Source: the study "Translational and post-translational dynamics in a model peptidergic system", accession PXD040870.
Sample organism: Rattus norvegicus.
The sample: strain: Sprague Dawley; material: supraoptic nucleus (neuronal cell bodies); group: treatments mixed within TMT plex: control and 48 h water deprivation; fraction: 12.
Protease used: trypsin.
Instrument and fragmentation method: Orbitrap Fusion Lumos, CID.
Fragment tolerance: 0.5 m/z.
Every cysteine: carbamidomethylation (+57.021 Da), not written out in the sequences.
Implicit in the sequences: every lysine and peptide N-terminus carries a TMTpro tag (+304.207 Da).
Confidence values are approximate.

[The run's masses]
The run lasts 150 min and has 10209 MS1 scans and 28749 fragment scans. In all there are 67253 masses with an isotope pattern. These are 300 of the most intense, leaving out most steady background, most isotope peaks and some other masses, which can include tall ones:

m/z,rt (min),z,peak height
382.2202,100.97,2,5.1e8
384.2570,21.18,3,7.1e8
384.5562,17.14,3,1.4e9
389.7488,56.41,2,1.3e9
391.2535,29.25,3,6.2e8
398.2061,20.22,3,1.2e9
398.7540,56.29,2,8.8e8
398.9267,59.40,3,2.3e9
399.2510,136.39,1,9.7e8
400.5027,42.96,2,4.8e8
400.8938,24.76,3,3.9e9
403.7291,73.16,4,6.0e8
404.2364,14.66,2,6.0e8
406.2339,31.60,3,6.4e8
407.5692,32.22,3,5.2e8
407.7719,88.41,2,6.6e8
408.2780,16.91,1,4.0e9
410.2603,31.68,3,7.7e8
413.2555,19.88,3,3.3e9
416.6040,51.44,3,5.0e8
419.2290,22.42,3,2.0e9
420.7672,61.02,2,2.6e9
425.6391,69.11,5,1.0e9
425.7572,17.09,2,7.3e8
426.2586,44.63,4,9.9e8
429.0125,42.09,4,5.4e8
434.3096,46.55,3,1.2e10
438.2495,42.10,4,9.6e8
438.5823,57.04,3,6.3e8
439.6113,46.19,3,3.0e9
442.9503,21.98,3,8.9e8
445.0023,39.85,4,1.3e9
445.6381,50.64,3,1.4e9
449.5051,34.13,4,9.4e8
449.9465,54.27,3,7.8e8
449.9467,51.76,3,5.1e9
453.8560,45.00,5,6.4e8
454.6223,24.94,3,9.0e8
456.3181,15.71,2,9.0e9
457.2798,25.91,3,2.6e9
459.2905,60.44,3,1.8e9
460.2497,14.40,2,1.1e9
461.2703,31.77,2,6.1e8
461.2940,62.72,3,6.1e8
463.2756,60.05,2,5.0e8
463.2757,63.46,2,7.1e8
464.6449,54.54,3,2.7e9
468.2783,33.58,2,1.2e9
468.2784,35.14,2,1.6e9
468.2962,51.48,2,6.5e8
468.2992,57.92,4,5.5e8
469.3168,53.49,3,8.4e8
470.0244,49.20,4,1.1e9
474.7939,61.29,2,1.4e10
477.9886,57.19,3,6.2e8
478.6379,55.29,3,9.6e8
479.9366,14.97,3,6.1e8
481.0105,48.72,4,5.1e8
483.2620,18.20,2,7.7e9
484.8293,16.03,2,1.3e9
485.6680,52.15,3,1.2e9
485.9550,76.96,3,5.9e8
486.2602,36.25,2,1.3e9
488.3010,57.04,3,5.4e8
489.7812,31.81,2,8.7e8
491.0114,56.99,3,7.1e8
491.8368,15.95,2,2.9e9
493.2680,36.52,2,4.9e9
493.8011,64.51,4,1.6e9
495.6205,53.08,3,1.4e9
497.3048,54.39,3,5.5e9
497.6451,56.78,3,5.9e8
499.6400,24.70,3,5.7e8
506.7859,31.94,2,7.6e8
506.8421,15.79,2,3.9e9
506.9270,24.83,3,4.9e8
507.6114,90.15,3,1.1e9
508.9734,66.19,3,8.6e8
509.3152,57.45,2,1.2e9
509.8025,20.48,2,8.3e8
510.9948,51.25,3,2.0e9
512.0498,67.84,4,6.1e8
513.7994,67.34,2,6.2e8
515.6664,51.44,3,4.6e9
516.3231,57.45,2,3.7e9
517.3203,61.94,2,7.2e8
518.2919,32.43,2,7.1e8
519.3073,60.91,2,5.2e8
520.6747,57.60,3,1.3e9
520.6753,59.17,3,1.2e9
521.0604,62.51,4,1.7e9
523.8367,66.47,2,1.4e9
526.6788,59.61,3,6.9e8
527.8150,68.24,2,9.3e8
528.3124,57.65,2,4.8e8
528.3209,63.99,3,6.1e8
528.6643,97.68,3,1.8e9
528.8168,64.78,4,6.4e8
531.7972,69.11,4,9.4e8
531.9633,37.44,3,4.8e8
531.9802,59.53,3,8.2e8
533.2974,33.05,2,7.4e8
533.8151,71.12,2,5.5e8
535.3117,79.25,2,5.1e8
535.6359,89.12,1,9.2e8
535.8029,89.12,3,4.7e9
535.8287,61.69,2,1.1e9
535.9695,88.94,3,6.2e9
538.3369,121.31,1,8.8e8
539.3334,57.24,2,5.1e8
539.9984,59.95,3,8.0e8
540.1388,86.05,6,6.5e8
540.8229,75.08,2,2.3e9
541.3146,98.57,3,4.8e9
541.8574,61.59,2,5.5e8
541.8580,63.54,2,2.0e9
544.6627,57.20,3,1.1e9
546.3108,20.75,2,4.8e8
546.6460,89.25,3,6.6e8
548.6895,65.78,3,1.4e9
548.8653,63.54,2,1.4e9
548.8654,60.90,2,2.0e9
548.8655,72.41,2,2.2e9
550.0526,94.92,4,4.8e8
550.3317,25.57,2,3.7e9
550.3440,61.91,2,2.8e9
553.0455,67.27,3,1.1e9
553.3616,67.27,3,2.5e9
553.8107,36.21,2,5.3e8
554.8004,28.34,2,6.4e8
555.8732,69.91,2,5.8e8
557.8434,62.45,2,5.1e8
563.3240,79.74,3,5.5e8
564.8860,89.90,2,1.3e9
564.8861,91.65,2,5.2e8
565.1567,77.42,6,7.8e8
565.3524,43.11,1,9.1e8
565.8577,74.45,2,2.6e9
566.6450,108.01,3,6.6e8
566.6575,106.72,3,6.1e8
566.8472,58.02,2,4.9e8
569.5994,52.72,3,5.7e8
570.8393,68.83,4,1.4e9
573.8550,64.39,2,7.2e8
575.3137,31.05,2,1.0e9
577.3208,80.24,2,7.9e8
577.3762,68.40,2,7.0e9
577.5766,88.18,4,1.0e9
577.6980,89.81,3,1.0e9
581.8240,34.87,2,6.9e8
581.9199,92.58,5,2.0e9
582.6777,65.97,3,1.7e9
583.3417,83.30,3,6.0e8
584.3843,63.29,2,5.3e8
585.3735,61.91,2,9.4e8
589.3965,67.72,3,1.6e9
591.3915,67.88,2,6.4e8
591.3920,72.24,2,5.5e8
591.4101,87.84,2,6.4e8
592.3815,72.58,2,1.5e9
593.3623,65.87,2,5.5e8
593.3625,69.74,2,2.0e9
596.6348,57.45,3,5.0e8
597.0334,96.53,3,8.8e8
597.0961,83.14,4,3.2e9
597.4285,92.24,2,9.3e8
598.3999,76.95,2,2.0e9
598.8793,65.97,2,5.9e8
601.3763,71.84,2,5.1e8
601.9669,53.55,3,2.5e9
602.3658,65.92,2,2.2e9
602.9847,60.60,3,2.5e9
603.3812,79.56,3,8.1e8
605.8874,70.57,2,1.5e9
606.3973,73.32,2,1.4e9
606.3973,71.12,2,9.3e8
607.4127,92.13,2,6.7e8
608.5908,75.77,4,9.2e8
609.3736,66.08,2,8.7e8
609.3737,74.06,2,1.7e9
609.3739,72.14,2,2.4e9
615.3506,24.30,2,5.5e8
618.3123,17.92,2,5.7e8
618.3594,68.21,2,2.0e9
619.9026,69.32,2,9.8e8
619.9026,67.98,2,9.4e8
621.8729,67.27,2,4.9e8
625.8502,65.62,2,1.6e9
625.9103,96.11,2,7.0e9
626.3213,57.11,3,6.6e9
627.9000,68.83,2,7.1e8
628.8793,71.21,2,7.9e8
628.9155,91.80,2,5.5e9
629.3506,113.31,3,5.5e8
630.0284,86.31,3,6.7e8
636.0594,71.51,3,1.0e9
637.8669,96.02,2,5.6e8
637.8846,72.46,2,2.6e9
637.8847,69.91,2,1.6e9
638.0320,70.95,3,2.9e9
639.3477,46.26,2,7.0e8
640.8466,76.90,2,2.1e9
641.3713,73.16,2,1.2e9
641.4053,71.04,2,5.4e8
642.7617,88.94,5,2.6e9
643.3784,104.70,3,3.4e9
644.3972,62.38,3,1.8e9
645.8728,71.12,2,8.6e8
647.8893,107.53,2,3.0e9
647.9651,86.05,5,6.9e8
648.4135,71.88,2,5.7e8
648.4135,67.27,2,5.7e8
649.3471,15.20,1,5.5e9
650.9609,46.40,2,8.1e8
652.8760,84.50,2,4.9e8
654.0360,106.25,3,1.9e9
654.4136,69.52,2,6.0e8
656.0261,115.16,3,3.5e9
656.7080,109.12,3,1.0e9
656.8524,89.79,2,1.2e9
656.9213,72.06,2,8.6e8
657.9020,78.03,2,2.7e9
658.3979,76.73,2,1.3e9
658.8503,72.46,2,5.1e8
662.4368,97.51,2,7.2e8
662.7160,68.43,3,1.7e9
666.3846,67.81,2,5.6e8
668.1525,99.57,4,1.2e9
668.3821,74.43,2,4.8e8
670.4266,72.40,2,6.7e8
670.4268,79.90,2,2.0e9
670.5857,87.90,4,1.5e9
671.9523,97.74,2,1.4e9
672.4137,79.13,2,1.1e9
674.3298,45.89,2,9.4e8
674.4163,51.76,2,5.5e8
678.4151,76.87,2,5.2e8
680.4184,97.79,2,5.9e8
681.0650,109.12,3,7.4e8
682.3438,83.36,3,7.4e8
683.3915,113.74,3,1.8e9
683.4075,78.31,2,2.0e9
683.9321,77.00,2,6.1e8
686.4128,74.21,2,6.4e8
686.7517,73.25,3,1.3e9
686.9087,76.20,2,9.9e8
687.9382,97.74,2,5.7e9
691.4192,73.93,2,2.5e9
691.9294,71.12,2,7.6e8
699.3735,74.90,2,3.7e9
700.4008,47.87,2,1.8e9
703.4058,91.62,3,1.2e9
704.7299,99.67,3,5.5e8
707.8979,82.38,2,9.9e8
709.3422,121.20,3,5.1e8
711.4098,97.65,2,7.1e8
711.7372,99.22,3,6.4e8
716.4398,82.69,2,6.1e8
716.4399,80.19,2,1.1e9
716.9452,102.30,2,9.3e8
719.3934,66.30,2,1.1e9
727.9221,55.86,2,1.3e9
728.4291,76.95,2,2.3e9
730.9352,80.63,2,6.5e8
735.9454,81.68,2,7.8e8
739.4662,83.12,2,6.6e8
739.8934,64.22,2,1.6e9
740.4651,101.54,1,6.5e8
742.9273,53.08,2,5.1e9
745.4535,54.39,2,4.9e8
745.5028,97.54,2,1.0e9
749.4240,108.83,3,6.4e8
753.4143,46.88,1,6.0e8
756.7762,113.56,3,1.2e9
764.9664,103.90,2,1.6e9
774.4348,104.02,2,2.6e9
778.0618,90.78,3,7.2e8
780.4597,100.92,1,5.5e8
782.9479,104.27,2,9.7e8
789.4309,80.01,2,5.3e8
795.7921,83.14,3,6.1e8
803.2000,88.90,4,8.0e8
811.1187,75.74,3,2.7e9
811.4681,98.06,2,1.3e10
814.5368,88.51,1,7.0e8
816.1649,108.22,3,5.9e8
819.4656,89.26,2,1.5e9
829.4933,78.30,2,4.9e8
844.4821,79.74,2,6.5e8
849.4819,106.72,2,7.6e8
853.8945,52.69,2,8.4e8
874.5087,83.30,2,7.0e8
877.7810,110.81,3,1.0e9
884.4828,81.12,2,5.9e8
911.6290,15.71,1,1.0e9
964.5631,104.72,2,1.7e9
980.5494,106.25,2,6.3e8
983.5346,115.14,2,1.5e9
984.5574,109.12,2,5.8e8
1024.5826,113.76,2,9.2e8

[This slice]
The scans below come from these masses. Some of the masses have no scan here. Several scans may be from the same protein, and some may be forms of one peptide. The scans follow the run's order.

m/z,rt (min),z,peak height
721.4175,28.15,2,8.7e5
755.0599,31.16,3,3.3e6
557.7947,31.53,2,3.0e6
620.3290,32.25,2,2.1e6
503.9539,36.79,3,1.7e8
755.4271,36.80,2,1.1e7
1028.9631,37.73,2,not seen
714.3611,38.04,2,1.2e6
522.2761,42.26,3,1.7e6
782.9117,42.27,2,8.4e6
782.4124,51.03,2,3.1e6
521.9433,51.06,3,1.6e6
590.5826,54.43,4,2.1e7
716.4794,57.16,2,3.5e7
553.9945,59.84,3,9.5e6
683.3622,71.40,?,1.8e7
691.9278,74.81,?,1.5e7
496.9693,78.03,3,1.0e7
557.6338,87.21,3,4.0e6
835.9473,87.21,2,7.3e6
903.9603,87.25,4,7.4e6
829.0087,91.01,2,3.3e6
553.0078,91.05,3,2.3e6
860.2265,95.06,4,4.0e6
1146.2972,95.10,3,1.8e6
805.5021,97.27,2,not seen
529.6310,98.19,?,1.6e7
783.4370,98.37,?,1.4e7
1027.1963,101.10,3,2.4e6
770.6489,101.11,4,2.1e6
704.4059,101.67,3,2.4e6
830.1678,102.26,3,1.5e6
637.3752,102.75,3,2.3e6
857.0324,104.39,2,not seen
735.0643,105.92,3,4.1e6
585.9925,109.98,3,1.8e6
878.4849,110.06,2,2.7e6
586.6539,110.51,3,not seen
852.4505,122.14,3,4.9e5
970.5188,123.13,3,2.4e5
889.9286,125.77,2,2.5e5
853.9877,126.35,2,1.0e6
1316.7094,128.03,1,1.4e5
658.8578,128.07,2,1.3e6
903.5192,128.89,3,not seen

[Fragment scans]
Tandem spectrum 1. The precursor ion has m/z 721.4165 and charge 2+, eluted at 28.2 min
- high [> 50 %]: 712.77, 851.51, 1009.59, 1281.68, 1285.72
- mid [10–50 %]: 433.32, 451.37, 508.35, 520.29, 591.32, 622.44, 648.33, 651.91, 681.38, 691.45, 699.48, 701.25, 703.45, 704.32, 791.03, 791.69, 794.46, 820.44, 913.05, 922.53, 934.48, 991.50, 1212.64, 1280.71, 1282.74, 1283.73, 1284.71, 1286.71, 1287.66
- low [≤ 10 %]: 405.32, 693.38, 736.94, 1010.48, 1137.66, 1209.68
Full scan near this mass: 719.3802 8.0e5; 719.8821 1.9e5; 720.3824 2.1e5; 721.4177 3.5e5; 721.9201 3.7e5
Matched peaks: y1+ 451.37, y2+ 508.35, y3+ 622.44, y5+ 794.46, y6+ 851.51, y7+ 922.53, y8+ 1009.59, b1+ 433.32, b2+ 520.29, b3+ 591.32, b4+ 648.33, b6+ 820.44, b7+ 934.48, b8+ 991.50, a1+ 405.32, a5+ 691.45, precursor-H2O++ 712.77, y8+ 13C 1010.48
Hits:
  QSAGATNGK [99%]
Source protein: Calmodulin regulator protein PCP4 (Pcp4, P63055)

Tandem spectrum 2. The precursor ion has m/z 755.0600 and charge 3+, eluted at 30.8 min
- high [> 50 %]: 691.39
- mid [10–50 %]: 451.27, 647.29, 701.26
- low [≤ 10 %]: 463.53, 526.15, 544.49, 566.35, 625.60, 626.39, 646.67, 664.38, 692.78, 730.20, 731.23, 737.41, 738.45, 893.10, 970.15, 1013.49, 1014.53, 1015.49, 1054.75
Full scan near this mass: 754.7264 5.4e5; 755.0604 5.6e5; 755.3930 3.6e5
Matched peaks: no assignments
Hits: no confident match

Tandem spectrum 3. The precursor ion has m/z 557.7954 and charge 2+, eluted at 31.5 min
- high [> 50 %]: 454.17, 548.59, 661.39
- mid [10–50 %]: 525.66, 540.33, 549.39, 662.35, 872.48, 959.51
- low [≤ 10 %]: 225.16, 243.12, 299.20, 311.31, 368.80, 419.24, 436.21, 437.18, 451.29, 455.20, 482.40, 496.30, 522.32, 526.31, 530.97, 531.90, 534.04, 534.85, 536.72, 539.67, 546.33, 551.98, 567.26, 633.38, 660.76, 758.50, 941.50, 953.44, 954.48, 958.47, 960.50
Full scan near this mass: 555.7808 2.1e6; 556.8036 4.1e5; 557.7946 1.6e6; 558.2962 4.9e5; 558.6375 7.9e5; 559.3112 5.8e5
Matched peaks: y2+ 243.12, y4+ 454.17, y5+ 567.26, b1+ 419.24, b3+ 661.39, b4+ 758.50, b5+ 872.48, b6+ 959.51, y2-H2O+ 225.16, y4-H2O+ 436.21, y4-NH3+ 437.18, b6-H2O+ 941.50, a3+ 633.38, precursor-H2O++ 548.59, y4+ 13C 455.20, b3+ 13C 662.35, b6+ 13C 960.50
Hits:
  NEIPNSH [99%]
Source protein: Cystathionine beta-synthase (Cbs, P32232)

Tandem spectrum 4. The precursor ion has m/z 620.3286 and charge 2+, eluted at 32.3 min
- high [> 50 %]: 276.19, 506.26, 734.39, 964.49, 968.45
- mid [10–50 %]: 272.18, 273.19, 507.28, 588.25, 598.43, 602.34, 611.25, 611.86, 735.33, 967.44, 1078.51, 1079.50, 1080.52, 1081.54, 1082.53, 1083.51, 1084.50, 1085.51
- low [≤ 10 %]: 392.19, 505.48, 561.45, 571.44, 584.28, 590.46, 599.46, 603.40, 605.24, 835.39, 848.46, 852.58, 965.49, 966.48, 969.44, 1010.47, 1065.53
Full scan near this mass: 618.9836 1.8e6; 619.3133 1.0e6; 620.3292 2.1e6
Matched peaks: y2+ 276.19, y5+ 561.45, y8+ 848.46, b1+ 392.19, b7+ 964.49, b8+ 1065.53, y5-H2O++ 272.18, b3-H2O+ 590.46, precursor-H2O++ 611.25, b7+ 13C 965.49
Hits:
  SDTAVADTR [95%]
Source protein: RCG36369, isoform CRA_b (rCG_36369, A6IQ98)

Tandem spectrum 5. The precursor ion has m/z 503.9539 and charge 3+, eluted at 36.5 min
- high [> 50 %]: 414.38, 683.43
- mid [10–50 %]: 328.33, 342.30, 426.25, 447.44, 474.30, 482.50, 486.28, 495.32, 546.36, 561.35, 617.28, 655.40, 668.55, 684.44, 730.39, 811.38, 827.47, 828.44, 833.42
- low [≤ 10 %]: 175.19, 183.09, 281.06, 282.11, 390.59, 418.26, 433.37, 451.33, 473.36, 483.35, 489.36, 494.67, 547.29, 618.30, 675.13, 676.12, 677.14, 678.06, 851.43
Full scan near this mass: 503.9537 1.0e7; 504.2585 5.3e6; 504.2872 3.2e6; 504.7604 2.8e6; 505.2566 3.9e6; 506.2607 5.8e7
Matched peaks: y1+ 175.19, y3+ 418.26, y5+ 617.28, y6+ 730.39, y7+ 827.47, y7++ 414.38, b2+ 489.36, b4+ 683.43, b4++ 342.30, b6++ 447.44, b10++ 668.55, a4+ 655.40, b3+ or y4+ 546.36, y5+ 13C 618.30, b4+ 13C 684.44, y7+ 13C 828.44
Hits:
  IAGHPLAQNER [99%]
Source protein: RCG36369, isoform CRA_b (rCG_36369, A6IQ98)

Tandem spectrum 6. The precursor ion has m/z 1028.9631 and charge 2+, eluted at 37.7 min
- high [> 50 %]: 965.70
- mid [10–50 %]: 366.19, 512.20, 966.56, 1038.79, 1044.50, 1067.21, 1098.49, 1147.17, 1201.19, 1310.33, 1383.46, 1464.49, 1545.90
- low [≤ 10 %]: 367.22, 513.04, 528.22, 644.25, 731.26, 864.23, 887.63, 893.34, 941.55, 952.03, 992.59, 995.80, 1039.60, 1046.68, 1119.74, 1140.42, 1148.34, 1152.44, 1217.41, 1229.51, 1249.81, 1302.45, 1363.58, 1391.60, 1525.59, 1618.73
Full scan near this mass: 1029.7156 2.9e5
Matched peaks: no assignments
Hits: unidentified

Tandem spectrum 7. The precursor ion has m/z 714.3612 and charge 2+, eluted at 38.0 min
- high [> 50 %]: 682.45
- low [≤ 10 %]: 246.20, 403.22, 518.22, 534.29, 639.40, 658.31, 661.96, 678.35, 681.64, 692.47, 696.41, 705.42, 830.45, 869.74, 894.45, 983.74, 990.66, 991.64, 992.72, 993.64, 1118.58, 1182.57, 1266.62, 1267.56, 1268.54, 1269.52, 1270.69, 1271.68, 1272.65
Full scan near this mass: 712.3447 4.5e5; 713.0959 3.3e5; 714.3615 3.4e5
Matched peaks: y2+ 246.20, y8+ 894.45, b3+ 534.29, b9+ 1182.57, precursor-H2O++ 705.42
Hits:
  GGDSITAM(+15.99)EAR [60%]
  something else [40%]
Source protein: Neuropilin-2 (Nrp2, O35276), if the peptide is right

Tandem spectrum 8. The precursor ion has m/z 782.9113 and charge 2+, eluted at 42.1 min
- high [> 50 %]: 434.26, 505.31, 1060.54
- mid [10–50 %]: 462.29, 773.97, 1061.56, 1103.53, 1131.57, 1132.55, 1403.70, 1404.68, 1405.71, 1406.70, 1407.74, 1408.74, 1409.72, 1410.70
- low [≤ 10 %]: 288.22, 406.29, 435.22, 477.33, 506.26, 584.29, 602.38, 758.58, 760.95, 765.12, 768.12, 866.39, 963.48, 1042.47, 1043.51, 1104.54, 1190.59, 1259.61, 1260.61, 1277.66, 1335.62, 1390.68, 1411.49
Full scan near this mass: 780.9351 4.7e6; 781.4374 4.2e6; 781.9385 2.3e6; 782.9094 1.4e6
Matched peaks: y2+ 288.22, y4+ 462.29, y8+ 866.39, y9+ 963.48, y10+ 1060.54, y11+ 1131.57, b1+ 434.26, b2+ 505.31, b3+ 602.38, b8+ 1103.53, b9+ 1190.59, b10+ 1277.66, b11+ 1390.68, y10-H2O+ 1042.47, b3-H2O+ 584.29, b10-H2O+ 1259.61, b10-NH3+ 1260.61, a1+ 406.29, a2+ 477.33, a5+ 758.58, precursor-H2O++ 773.97, b1+ 13C 435.22, b2+ 13C 506.26, y10+ 13C 1061.56, b8+ 13C 1104.54, y11+ 13C 1132.55
Hits:
  EAPPSSTESSIR [99%]
Source protein: Oxidation resistance protein 1 (Oxr1, Q4V8B0)

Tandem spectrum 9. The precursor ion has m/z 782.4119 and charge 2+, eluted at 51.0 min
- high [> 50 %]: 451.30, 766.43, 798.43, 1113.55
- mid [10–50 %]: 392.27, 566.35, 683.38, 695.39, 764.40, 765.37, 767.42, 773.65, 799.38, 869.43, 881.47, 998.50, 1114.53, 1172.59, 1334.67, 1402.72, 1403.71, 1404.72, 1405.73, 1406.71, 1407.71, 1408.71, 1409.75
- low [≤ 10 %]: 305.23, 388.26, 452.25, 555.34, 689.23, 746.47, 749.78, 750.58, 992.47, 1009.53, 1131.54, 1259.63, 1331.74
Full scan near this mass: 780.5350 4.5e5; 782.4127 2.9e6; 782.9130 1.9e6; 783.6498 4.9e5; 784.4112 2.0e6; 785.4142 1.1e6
Matched peaks: y1+ 451.30, y2+ 566.35, y3+ 695.39, y4+ 766.43, y5+ 881.47, y6+ 1009.53, y7+ 1172.59, b1+ 392.27, b2+ 555.34, b3+ 683.38, b4+ 798.43, b5+ 869.43, b6+ 998.50, b7+ 1113.55, y6-NH3+ 992.47, precursor-H2O++ 773.65, y1+ 13C 452.25, y4+ 13C 767.42, b4+ 13C 799.38, b7+ 13C 1114.53
Hits:
  SYQDAEDK [99%]
Source protein: Non-muscle caldesmon (Cald1, Q62736)

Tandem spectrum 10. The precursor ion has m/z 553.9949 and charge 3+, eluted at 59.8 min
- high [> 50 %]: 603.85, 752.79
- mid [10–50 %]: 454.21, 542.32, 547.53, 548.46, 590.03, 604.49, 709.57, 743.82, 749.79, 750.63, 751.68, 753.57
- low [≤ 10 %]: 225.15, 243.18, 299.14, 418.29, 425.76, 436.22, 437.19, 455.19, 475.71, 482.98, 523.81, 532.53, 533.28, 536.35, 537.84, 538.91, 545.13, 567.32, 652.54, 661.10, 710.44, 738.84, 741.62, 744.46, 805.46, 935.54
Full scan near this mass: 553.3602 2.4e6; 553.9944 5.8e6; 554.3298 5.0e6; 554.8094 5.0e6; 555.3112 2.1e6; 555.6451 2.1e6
Compared with scan 3, this peptide measures about 545.39 Da heavier. The peaks in common include that scan's y2+, y4+ and y5+.
Matched peaks: y2+ 243.18, y4+ 454.21, y5+ 567.32, b1+ 418.29, b2++ 425.76, b3++ 482.98, b4++ 547.53, b5++ 603.85, b6++ 652.54, b7++ 709.57, b8++ 752.79, y2-H2O+ 225.15, y4-H2O+ 436.22, y4-NH3+ 437.19, b8-H2O++ 743.82, y4+ 13C 455.19
Hits:
  LKNEIPNSH [99%]
Source protein: Cystathionine beta-synthase (Cbs, P32232)

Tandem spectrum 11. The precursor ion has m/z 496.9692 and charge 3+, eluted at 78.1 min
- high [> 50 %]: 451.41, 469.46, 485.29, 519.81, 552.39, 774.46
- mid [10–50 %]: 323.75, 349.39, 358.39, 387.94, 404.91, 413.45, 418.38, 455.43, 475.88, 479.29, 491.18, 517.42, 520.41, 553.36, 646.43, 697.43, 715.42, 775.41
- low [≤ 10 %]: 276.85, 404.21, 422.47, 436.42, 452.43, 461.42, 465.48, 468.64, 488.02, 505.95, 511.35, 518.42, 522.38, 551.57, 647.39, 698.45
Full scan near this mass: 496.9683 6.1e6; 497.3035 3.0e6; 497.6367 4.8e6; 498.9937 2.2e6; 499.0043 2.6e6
Matched peaks: y1+ 451.41, y2+ 552.39, y2++ 276.85, y3+ 715.42, y3++ 358.39, y4++ 422.47, b1+ 418.38, b2+ 517.42, b3+ 646.43, b3++ 323.75, b4+ 774.46, b4++ 387.94, b5++ 469.46, b6++ 519.81, y3-H2O+ 697.43, y4-H2O++ 413.45, precursor-H2O+++ 491.18, y1+ 13C 452.43, b2+ 13C 518.42, y2+ 13C 553.36, b3+ 13C 647.39, b4+ 13C 775.41
Hits:
  LVEQYTK [99%]
Source protein: Splicing factor 3A subunit 1 (Sf3a1, D3ZQM0)

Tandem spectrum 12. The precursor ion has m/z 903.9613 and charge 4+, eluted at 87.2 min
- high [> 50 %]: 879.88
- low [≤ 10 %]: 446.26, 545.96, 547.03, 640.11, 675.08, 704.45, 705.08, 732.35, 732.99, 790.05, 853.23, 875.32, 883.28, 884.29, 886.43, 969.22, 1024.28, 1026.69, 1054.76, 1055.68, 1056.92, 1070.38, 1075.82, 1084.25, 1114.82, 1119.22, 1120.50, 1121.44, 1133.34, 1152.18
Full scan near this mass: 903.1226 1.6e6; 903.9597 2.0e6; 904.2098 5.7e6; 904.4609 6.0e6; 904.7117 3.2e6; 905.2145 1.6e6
Matched peaks: y9++ 675.08, b7++ 704.45, y16-H3PO4++ 1054.76, y17-H3PO4++ 1119.22, precursor-H3PO4++++ 879.88
Hits:
  LLKEGEEPTVYS(+79.97)DDEEPKDEAAR [75%]
  LLKEGEEPT(+79.97)VYSDDEEPKDEAAR [20%]
The fragments leave the site open.
Source protein: Membrane-associated progesterone receptor component 1 (Pgrmc1, P70580)

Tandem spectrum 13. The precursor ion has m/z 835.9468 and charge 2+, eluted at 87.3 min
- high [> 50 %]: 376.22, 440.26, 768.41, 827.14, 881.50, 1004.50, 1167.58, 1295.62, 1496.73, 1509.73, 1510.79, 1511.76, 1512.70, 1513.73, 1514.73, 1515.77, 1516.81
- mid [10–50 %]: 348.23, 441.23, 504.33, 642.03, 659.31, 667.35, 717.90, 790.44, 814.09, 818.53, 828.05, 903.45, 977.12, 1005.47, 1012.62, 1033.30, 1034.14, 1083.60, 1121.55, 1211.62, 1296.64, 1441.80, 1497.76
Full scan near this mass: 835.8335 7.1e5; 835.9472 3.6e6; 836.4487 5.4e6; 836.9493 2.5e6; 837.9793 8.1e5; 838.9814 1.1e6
Matched peaks: y6+ 659.31, y7+ 790.44, y8+ 903.45, y9+ 1004.50, y10+ 1167.58, y11+ 1295.62, b1+ 376.22, b2+ 504.33, b3+ 667.35, b4+ 768.41, b5+ 881.50, b6+ 1012.62, b7+ 1083.60, b8+ 1211.62, b11+ 1496.73, a1+ 348.23, precursor-H2O++ 827.14, y9+ 13C 1005.47, y11+ 13C 1296.64, b11+ 13C 1497.76
Hits:
  AQYTLMAQAVDR [99%]
Source protein: Cadherin 11 (Cdh11, F1MAH6)

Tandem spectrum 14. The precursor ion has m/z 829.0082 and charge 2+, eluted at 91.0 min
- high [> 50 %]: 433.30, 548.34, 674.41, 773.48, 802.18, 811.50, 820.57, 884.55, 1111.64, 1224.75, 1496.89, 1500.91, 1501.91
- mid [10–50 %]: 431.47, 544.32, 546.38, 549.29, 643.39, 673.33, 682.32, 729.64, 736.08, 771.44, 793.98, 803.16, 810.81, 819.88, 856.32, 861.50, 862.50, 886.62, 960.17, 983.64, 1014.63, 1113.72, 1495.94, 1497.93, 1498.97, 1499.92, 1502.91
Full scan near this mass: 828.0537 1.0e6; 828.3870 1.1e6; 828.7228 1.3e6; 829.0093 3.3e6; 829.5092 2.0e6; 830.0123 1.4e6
Matched peaks: y4+ 544.32, y5+ 643.39, y6+ 771.44, y7+ 884.55, y8+ 983.64, y9+ 1111.64, y10+ 1224.75, b1+ 433.30, b2+ 546.38, b3+ 674.41, b4+ 773.48, b5+ 886.62, b6+ 1014.63, b7+ 1113.72, precursor-H2O++ 819.88
Hits:
  QIQVLQVQLQR [99%]
Source protein: Sarcolemmal membrane-associated protein (Slmap, A0A8I5ZPF2)

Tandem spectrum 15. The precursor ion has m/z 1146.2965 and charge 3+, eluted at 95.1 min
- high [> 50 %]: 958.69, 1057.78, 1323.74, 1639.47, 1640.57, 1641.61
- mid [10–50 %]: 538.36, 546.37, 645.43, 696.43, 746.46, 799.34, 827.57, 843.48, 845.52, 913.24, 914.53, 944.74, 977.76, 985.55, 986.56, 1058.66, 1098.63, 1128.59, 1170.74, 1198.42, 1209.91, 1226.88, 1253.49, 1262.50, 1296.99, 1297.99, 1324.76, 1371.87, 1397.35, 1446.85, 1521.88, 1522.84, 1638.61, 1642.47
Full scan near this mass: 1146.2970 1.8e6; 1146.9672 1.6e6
Matched peaks: y2+ 538.36, y4+ 696.43, y5+ 843.48, y6+ 914.53, y7+ 985.55, y8+ 1098.63, y12+ 1521.88, y13++ 977.76, y17++ 1209.91, y19++ 1296.99, b3+ 546.37, b4+ 645.43, b5+ 746.46, b6+ 845.52, b13++ 958.69, b18++ 1226.88, b19++ 1262.50, b20++ 1297.99, y15-H2O++ 1128.59, b6-H2O+ 827.57, y14++ or b15++ 1057.78, y18++ or b19-H2O++ 1253.49, y10+ or b11+ 1323.74, y7+ 13C 986.56, y12+ 13C 1522.84
Hits:
  GAIVTVSSGSCCKPTPQLAAFSASK [99%]
Source protein: Inactive hydroxysteroid dehydrogenase-like protein 1 (Hsdl1, Q4V8B7)

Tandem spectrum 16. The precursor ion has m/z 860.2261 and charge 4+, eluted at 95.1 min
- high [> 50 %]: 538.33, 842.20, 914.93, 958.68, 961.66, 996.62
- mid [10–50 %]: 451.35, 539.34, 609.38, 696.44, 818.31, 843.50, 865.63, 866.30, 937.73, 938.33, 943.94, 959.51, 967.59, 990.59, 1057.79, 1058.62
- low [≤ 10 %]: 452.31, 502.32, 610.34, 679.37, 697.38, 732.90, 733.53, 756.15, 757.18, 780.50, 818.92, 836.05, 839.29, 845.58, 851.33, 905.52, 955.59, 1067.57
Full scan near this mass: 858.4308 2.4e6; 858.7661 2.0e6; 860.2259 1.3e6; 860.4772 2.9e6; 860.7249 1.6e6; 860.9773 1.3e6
Matched peaks: y1+ 451.35, y2+ 538.33, y3+ 609.38, y4+ 696.44, y5+ 843.50, b6+ 845.58, b13++ 958.68, y4-NH3+ 679.37, y7-H2O+ 967.59, b12-H2O++ 733.53, y14++ or b15++ 1057.79, y1+ 13C 452.31, y2+ 13C 539.34, y3+ 13C 610.34, y4+ 13C 697.38
Hits:
  GAIVTVSSGSCCKPTPQLAAFSASK isolated at M+1 [90%]
Source protein: Inactive hydroxysteroid dehydrogenase-like protein 1 (Hsdl1, Q4V8B7)

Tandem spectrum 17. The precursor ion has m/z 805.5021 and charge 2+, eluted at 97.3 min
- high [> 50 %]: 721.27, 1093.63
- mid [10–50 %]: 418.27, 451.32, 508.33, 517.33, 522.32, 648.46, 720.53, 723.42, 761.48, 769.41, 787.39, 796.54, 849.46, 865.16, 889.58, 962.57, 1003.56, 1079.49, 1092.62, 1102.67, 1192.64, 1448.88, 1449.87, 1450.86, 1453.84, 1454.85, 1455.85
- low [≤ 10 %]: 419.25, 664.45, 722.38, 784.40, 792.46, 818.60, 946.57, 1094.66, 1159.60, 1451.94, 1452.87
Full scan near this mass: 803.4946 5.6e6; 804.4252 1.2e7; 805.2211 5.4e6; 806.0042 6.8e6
Matched peaks: y1+ 451.32, y2+ 508.33, y4+ 664.45, y5+ 721.27, y6+ 792.46, y7+ 849.46, y8+ 962.57, y9+ 1093.63, y10+ 1192.64, b1+ 418.27, b2+ 517.33, b3+ 648.46, b4+ 761.48, b5+ 818.60, b6+ 889.58, b7+ 946.57, b8+ 1003.56, b9+ 1102.67, b10+ 1159.60, precursor-H2O++ 796.54, b1+ 13C 419.25, y5+ 13C 722.38, y9+ 13C 1094.66
Hits:
  LVMLGAGGVGK [99%]
Source protein: small monomeric GTPase (Rit1, A6J699)

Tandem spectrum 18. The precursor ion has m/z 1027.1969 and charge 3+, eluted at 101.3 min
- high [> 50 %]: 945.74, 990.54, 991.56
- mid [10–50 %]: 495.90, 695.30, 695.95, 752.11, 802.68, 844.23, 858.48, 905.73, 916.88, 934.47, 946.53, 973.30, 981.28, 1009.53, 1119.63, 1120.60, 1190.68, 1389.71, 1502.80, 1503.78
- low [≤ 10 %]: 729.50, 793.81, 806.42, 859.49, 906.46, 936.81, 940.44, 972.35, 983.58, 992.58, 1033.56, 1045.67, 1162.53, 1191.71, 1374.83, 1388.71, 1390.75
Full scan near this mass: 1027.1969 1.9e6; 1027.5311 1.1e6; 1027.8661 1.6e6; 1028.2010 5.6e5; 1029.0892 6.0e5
Matched peaks: y6+ 990.54, y6++ 495.90, y7+ 1119.63, y8+ 1190.68, b5+ 806.42, b6+ 934.47, b7+ 1033.56, b8+ 1162.53, b10+ 1389.71, b11+ 1502.80, b11++ 752.11, b12++ 802.68, b15++ 945.74, b16++ 981.28, b17++ 1045.67, b13-H2O++ 844.23, a6+ 906.46, y6+ 13C 991.56, y7+ 13C 1120.60, y8+ 13C 1191.71, b10+ 13C 1390.75, b11+ 13C 1503.78
Hits:
  GDEEAQVENLITTNAAEPQKAEN [90%]
Source protein: FXYD domain-containing ion transport regulator 6 (Fxyd6, Q91XV6)

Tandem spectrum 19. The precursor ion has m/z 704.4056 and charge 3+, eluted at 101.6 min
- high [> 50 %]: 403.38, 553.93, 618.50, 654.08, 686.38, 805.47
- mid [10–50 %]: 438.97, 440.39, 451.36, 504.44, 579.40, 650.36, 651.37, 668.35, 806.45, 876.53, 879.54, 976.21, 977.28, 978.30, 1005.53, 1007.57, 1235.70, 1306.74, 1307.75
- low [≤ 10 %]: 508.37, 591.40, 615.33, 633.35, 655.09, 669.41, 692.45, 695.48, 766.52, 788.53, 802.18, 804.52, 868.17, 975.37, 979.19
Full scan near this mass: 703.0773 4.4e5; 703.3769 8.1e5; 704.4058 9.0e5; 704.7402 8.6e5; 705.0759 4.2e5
Matched peaks: y1+ 451.36, y2+ 579.40, y4+ 805.47, y4++ 403.38, y5+ 876.53, y5++ 438.97, y6+ 1005.53, b4+ 766.52, b5+ 879.54, b5++ 440.39, b6+ 1007.57, b7++ 553.93, b8+ 1235.70, b8++ 618.50, b9+ 1306.74, b9++ 654.08, y4-NH3+ 788.53, a3+ 591.40, b6++ or a2+ 504.44, y4+ 13C 806.45, b9+ 13C 1307.75
Hits:
  LNSFIQVEAPEQK [99%]
Source protein: Adenomatous polyposis coli protein (Apc, P70478)

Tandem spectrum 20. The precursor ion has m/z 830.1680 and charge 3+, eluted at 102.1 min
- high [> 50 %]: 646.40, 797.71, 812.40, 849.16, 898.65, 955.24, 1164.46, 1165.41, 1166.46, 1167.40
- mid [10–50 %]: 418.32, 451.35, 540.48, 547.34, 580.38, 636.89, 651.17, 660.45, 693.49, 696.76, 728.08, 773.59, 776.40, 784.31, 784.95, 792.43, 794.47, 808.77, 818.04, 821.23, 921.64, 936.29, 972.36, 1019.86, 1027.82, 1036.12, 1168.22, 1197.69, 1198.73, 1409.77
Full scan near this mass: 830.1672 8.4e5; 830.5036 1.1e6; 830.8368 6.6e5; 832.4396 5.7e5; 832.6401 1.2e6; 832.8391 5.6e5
Matched peaks: y1+ 451.35, y2+ 580.38, y3+ 693.49, y4+ 792.43, y7+ 1197.69, y9+ 1409.77, y11++ 972.36, y12++ 1036.12, b1+ 418.32, b4++ 540.48, b6++ 646.40, b7++ 728.08, b8++ 784.31, b9++ 849.16, b10++ 898.65, b11++ 955.24, b12++ 1019.86, y5+ or y10++ 921.64, y7+ 13C 1198.73
Hits:
  LQTKPDYLEVLEK [99%]
Source protein: SLIT and NTRK-like family, member 3 (Slitrk3, D4A062)

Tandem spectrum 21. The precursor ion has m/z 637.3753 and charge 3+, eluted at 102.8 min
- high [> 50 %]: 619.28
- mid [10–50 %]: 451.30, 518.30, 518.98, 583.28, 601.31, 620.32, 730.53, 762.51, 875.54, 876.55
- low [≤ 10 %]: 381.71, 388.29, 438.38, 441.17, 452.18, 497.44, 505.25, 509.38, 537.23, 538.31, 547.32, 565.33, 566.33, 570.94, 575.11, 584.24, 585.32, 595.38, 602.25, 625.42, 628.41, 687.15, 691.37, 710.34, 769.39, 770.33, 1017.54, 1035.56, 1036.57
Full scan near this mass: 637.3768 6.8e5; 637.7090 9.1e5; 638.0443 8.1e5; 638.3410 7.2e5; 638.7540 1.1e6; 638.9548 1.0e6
Matched peaks: y1+ 451.30, y2+ 538.31, y3+ 595.38, y7+ 1035.56, y7++ 518.30, b4+ 691.37, b5+ 762.51, b6+ 875.54, b6++ 438.38, b9++ 601.31, b12++ 730.53, y7-H2O+ 1017.54, y7-H2O++ 509.38, y1+ 13C 452.18, b6+ 13C 876.55, y7+ 13C 1036.57
Hits:
  VSSIAIPDLDGSK [99%]
Source protein: Adenomatous polyposis coli protein (Apc, P70478)

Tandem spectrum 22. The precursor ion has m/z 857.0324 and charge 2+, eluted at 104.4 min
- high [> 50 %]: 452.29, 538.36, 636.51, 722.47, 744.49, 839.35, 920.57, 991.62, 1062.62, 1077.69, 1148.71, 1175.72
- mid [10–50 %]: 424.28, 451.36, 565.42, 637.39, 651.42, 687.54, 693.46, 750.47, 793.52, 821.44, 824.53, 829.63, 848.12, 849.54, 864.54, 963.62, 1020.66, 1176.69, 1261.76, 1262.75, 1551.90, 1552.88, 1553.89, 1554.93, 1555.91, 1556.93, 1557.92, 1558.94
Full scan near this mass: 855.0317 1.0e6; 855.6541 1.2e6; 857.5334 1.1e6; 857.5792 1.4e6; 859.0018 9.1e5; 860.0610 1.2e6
Matched peaks: y1+ 451.36, y2+ 538.36, y3+ 651.42, y4+ 722.47, y5+ 793.52, y6+ 864.54, y7+ 963.62, y8+ 1020.66, y9+ 1077.69, y10+ 1148.71, y11+ 1261.76, b1+ 452.29, b2+ 565.42, b3+ 636.51, b4+ 693.46, b5+ 750.47, b6+ 849.54, b7+ 920.57, b8+ 991.62, b9+ 1062.62, b10+ 1175.72, a1+ 424.28, precursor-H2O++ 848.12, b3+ 13C 637.39, b10+ 13C 1176.69
Hits:
  FLAGGVAAAISK [99%]
Source protein: ADP/ATP translocase 2 (Slc25a5, Q09073)

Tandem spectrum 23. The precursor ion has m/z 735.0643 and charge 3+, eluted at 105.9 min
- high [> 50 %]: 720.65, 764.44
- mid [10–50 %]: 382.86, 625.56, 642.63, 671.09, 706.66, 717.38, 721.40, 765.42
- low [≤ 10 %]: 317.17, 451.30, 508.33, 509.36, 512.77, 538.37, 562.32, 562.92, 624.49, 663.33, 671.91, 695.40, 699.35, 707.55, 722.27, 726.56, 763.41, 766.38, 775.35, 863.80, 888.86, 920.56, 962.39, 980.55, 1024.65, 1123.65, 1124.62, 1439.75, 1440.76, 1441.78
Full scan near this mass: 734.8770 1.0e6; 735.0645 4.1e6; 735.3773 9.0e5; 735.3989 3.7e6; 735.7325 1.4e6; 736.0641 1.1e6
Matched peaks: y1+ 451.30, y2+ 538.37, y4+ 764.44, y4++ 382.86, y6+ 920.56, y9++ 625.56, y10++ 699.35, b7+ 1024.65, b7++ 512.77, b8+ 1123.65, b8++ 562.32, b9++ 642.63, b10++ 671.09, b11+ 1439.75, b11++ 720.65, y4+ 13C 765.42, b8+ 13C 1124.62
Hits:
  VVDGMFAVCGVPESK [99%]
Source protein: histidine--tRNA ligase (Hars2, F1M9C9)

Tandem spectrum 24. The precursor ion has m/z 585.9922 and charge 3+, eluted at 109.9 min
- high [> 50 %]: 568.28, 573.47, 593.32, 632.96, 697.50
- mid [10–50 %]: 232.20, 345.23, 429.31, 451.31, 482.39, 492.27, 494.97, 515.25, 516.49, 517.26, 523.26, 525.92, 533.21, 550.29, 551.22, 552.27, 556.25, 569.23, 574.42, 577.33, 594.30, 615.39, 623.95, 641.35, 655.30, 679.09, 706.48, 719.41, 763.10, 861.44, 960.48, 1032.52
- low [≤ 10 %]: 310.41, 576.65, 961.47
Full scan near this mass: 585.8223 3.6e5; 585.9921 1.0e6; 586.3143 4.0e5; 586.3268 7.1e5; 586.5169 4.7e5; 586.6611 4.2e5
Matched peaks: y2+ 232.20, y3+ 345.23, y4+ 492.27, y5+ 593.32, b2+ 523.26, b4+ 719.41, b6++ 482.39, b7++ 525.92, b9++ 632.96, b11++ 763.10, b7-H2O+ 1032.52, b8-H2O++ 573.47, b9-H2O++ 623.95, b10-H2O++ 697.50, y6+ or b10++ 706.48, y5+ 13C 594.30
Hits:
  FAPVDESITFIGR [99%]
Source protein: WASH complex subunit 5 (Washc5, A0A8I6AFP0)

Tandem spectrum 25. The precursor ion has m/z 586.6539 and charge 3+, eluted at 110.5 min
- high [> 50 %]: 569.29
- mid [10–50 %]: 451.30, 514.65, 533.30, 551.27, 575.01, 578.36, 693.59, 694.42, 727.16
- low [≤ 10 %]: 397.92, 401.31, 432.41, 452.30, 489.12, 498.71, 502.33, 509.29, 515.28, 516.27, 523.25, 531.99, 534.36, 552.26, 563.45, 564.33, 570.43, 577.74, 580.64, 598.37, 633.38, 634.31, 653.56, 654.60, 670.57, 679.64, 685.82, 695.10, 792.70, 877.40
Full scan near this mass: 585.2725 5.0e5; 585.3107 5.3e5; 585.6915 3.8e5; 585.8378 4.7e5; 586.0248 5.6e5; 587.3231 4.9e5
Matched peaks: y3+ 401.31, y4+ 502.33, y5+ 633.38, y9++ 533.30, b3+ 693.59, b4++ 397.92, b10-H2O++ 727.16
Hits:
  FQLTSDEMTLLR [99%]
Source protein: Conserved oligomeric Golgi complex subunit 6 (Cog6, Q68FP9)

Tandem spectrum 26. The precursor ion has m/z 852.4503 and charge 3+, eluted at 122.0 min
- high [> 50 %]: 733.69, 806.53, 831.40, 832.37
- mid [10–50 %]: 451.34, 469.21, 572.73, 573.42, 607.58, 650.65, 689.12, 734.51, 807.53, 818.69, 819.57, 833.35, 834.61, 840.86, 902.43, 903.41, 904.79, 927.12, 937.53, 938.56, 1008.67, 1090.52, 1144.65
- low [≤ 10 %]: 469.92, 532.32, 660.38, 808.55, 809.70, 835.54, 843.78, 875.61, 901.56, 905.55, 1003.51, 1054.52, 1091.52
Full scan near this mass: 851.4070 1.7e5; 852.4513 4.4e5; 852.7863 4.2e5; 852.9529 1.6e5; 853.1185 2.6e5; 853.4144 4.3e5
Matched peaks: y7+ 831.40, y8+ 902.43, y9+ 1003.51, y10+ 1090.52, b4+ 806.53, b7+ 1144.65, b10++ 733.69, b12-H2O++ 818.69, y16++ or a5+ 875.61, b4+ 13C 807.53, y7+ 13C 832.37, y8+ 13C 903.41, y10+ 13C 1091.52
Hits:
  LFQIPQISYASTAPELSDDR [90%]
Source protein: Metabotropic glutamate receptor 7 (Grm7, P35400)

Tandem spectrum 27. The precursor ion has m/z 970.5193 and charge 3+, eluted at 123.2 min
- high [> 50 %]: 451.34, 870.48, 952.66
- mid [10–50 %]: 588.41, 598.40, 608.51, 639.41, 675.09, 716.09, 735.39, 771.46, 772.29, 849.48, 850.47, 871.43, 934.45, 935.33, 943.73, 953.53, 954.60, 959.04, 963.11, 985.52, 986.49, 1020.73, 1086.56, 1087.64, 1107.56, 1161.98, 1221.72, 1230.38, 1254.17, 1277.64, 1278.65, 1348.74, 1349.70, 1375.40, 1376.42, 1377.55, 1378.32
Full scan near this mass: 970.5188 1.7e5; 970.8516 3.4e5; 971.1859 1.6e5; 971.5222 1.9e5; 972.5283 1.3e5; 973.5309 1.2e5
Matched peaks: y1+ 451.34, y2+ 588.41, y3+ 735.39, y4+ 849.48, y6+ 1107.56, y8+ 1277.64, y8++ 639.41, y9+ 1348.74, y14++ 963.11, y15++ 1020.73, b4+ 771.46, b5+ 870.48, b6+ 985.52, b7+ 1086.56, b18++ 1161.98, b19++ 1230.38, b10-H2O++ 716.09, b4+ 13C 772.29, b5+ 13C 871.43, b6+ 13C 986.49, b7+ 13C 1087.64, y8+ 13C 1278.65, y9+ 13C 1349.70
Hits:
  VGFYVN(+0.98)TFQSIAGLEENFHK [98%]
Source protein: Myc box-dependent-interacting protein 1 (Bin1, O08839)

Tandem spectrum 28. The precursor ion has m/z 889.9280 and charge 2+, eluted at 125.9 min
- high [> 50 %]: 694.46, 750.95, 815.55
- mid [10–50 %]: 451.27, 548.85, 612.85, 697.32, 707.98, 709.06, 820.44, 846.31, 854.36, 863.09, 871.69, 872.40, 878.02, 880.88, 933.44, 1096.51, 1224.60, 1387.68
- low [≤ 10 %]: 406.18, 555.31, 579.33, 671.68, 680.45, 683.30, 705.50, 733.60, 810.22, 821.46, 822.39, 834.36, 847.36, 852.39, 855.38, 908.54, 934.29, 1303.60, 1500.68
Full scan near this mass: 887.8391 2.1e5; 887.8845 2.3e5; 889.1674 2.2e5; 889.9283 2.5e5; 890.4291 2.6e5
Matched peaks: y4+ 555.31, y5+ 683.30, y6+ 846.31, b4+ 705.50, b5+ 834.36, b6+ 933.44, b7+ 1096.51, b8+ 1224.60, b9+ 1387.68, b10+ 1500.68, precursor-H2O++ 880.88, y6+ 13C 847.36, b6+ 13C 934.29
Hits:
  AEAEEVYQYLEM [99%]
Source protein: AarF domain containing kinase 5 (Adck5, G3V9I7)

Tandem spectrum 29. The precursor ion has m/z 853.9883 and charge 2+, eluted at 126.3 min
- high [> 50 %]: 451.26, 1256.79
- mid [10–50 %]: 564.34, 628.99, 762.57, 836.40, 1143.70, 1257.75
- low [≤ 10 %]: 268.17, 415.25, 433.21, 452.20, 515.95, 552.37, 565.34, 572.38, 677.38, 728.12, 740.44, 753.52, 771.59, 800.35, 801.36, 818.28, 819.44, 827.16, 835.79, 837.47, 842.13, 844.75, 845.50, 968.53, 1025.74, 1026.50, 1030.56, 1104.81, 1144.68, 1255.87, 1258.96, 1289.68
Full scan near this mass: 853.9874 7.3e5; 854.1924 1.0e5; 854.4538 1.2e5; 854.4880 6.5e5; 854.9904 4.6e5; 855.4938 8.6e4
Matched peaks: y4+ 451.26, y5+ 564.34, y6+ 677.38, b7+ 1030.56, b8+ 1143.70, b9+ 1256.79, y4-H2O+ 433.21, y8-H2O+ 845.50, y4+ 13C 452.20, y5+ 13C 565.34, b8+ 13C 1144.68, b9+ 13C 1257.75
Hits:
  IGQLQGEIIPTSF [99%]
Source protein: ADAM metallopeptidase domain 23 (Adam23, A0A8I6AMQ9)

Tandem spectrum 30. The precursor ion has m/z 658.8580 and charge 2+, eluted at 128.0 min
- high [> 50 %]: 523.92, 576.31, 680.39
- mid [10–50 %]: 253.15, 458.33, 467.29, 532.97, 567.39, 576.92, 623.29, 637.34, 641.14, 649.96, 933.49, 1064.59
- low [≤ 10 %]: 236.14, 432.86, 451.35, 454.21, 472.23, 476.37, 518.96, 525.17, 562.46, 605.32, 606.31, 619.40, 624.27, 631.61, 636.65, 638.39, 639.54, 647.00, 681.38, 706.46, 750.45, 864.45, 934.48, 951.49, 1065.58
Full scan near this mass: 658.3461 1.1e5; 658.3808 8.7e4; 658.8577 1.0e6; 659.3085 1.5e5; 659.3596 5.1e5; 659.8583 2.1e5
Matched peaks: y2+ 253.15, y6+ 637.34, y7+ 750.45, b2+ 567.39, b3+ 680.39, b5+ 864.45, b6+ 951.49, b7+ 1064.59, y2-NH3+ 236.14, y6-H2O+ 619.40, b6-H2O+ 933.49, precursor-H2O++ 649.96, y6+ 13C 638.39, b3+ 13C 681.38, b6-H2O+ 13C 934.48, b7+ 13C 1065.58
Hits:
  DFLPSSISF [99%]
Source protein: Igh-6 protein (Igh-6, Q569B3)

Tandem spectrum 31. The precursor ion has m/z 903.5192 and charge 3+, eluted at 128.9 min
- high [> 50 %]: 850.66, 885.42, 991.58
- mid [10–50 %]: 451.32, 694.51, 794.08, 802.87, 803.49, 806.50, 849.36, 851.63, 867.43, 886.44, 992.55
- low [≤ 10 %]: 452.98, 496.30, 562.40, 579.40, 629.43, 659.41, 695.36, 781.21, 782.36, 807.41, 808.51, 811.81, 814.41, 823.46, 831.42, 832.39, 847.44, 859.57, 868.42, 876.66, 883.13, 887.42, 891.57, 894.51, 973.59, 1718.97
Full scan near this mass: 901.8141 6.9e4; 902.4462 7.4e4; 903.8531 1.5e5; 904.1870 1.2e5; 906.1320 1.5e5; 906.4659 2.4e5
Matched peaks: y1+ 451.32, y2+ 579.40, y3+ 694.51, y5++ 452.98, y6+ 991.58, y6++ 496.30, b3+ 659.41, b4+ 806.50, b12++ 802.87, b13++ 859.57, y2-NH3+ 562.40, y6-H2O+ 973.59, b5-H2O+ 885.42, b9-H2O++ 629.43, b12-H2O++ 794.08, b13-H2O++ 850.66, y3+ 13C 695.36, b5-H2O+ 13C 886.44, y6+ 13C 992.55
Hits:
  IQIFPVDSAIDTISPLN(+0.98)QK [85%]
  something else [15%]
Source protein: Protein phosphatase 1 regulatory subunit 21 (Ppp1r21, F1LYZ8)

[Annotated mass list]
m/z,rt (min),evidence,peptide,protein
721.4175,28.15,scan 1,QSAGATNGK,Pcp4
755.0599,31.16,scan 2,not assigned,-
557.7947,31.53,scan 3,NEIPNSH,Cbs
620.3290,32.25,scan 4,SDTAVADTR,"RCG36369, isoform CRA_b (A6IQ98)"
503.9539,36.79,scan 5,IAGHPLAQNER,"RCG36369, isoform CRA_b (A6IQ98)"
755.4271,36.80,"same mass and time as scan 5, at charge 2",IAGHPLAQNER,"RCG36369, isoform CRA_b (A6IQ98)"
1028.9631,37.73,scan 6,not assigned,-
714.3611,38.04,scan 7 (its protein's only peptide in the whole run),GGDSITAM(+15.99)EAR (uncertain),"Nrp2, if the peptide is right (rests on one peptide)"
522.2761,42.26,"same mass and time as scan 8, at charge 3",EAPPSSTESSIR,Oxr1
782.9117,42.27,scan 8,EAPPSSTESSIR,Oxr1
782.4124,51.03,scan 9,SYQDAEDK,Cald1
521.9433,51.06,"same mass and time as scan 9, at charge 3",SYQDAEDK,Cald1
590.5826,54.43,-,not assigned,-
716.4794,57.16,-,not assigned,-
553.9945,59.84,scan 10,LKNEIPNSH,Cbs
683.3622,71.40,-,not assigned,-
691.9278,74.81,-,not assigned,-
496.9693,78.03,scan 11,LVEQYTK,Sf3a1
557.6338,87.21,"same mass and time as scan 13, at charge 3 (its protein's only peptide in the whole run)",AQYTLMAQAVDR,Cdh11 (rests on one peptide)
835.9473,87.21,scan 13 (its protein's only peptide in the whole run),AQYTLMAQAVDR,Cdh11 (rests on one peptide)
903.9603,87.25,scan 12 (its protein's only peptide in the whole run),LLKEGEEPTVYS(+79.97)DDEEPKDEAAR (site uncertain),Pgrmc1 (rests on one peptide)
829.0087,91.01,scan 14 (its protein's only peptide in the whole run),QIQVLQVQLQR,Slmap (rests on one peptide)
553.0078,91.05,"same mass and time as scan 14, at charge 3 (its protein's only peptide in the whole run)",QIQVLQVQLQR,Slmap (rests on one peptide)
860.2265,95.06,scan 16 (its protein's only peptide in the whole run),GAIVTVSSGSCCKPTPQLAAFSASK isolated at M+1,Hsdl1 (rests on one peptide)
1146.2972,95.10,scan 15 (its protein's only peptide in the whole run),GAIVTVSSGSCCKPTPQLAAFSASK,Hsdl1 (rests on one peptide)
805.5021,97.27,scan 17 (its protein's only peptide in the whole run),LVMLGAGGVGK,Rit1 (rests on one peptide)
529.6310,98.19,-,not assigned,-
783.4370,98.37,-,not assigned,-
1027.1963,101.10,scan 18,GDEEAQVENLITTNAAEPQKAEN,Fxyd6
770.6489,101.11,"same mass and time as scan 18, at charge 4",GDEEAQVENLITTNAAEPQKAEN,Fxyd6
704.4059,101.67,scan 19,LNSFIQVEAPEQK,Apc
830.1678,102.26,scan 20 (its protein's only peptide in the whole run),LQTKPDYLEVLEK,Slitrk3 (rests on one peptide)
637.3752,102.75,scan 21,VSSIAIPDLDGSK,Apc
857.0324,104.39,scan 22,FLAGGVAAAISK,Slc25a5
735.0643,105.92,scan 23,VVDGMFAVCGVPESK,Hars2
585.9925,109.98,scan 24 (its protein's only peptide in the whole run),FAPVDESITFIGR,Washc5 (rests on one peptide)
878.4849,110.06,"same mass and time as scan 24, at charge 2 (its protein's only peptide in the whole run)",FAPVDESITFIGR,Washc5 (rests on one peptide)
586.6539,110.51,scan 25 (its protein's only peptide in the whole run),FQLTSDEMTLLR,Cog6 (rests on one peptide)
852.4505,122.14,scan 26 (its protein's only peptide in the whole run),LFQIPQISYASTAPELSDDR,Grm7 (rests on one peptide)
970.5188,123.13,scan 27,VGFYVN(+0.98)TFQSIAGLEENFHK,Bin1
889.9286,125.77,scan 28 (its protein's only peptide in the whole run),AEAEEVYQYLEM,Adck5 (rests on one peptide)
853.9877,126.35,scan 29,IGQLQGEIIPTSF,Adam23
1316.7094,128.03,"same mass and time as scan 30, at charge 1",DFLPSSISF,Igh-6
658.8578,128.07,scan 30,DFLPSSISF,Igh-6
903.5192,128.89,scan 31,IQIFPVDSAIDTISPLN(+0.98)QK,Ppp1r21

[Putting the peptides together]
- Scans 3 and 10: 2 peptides of Cystathionine beta-synthase (Cbs, P32232). These scans cover residues 207-215 of its 561 residues.
- Scans 4 and 5: 2 peptides of RCG36369, isoform CRA_b (rCG_36369, A6IQ98). These scans cover residues 47-55 and 175-185 of its 215 residues.
- Scans 19 and 21: 2 peptides of Adenomatous polyposis coli protein (Apc, P70478). These scans cover residues 1703-1715 and 2721-2733 of its 2842 residues.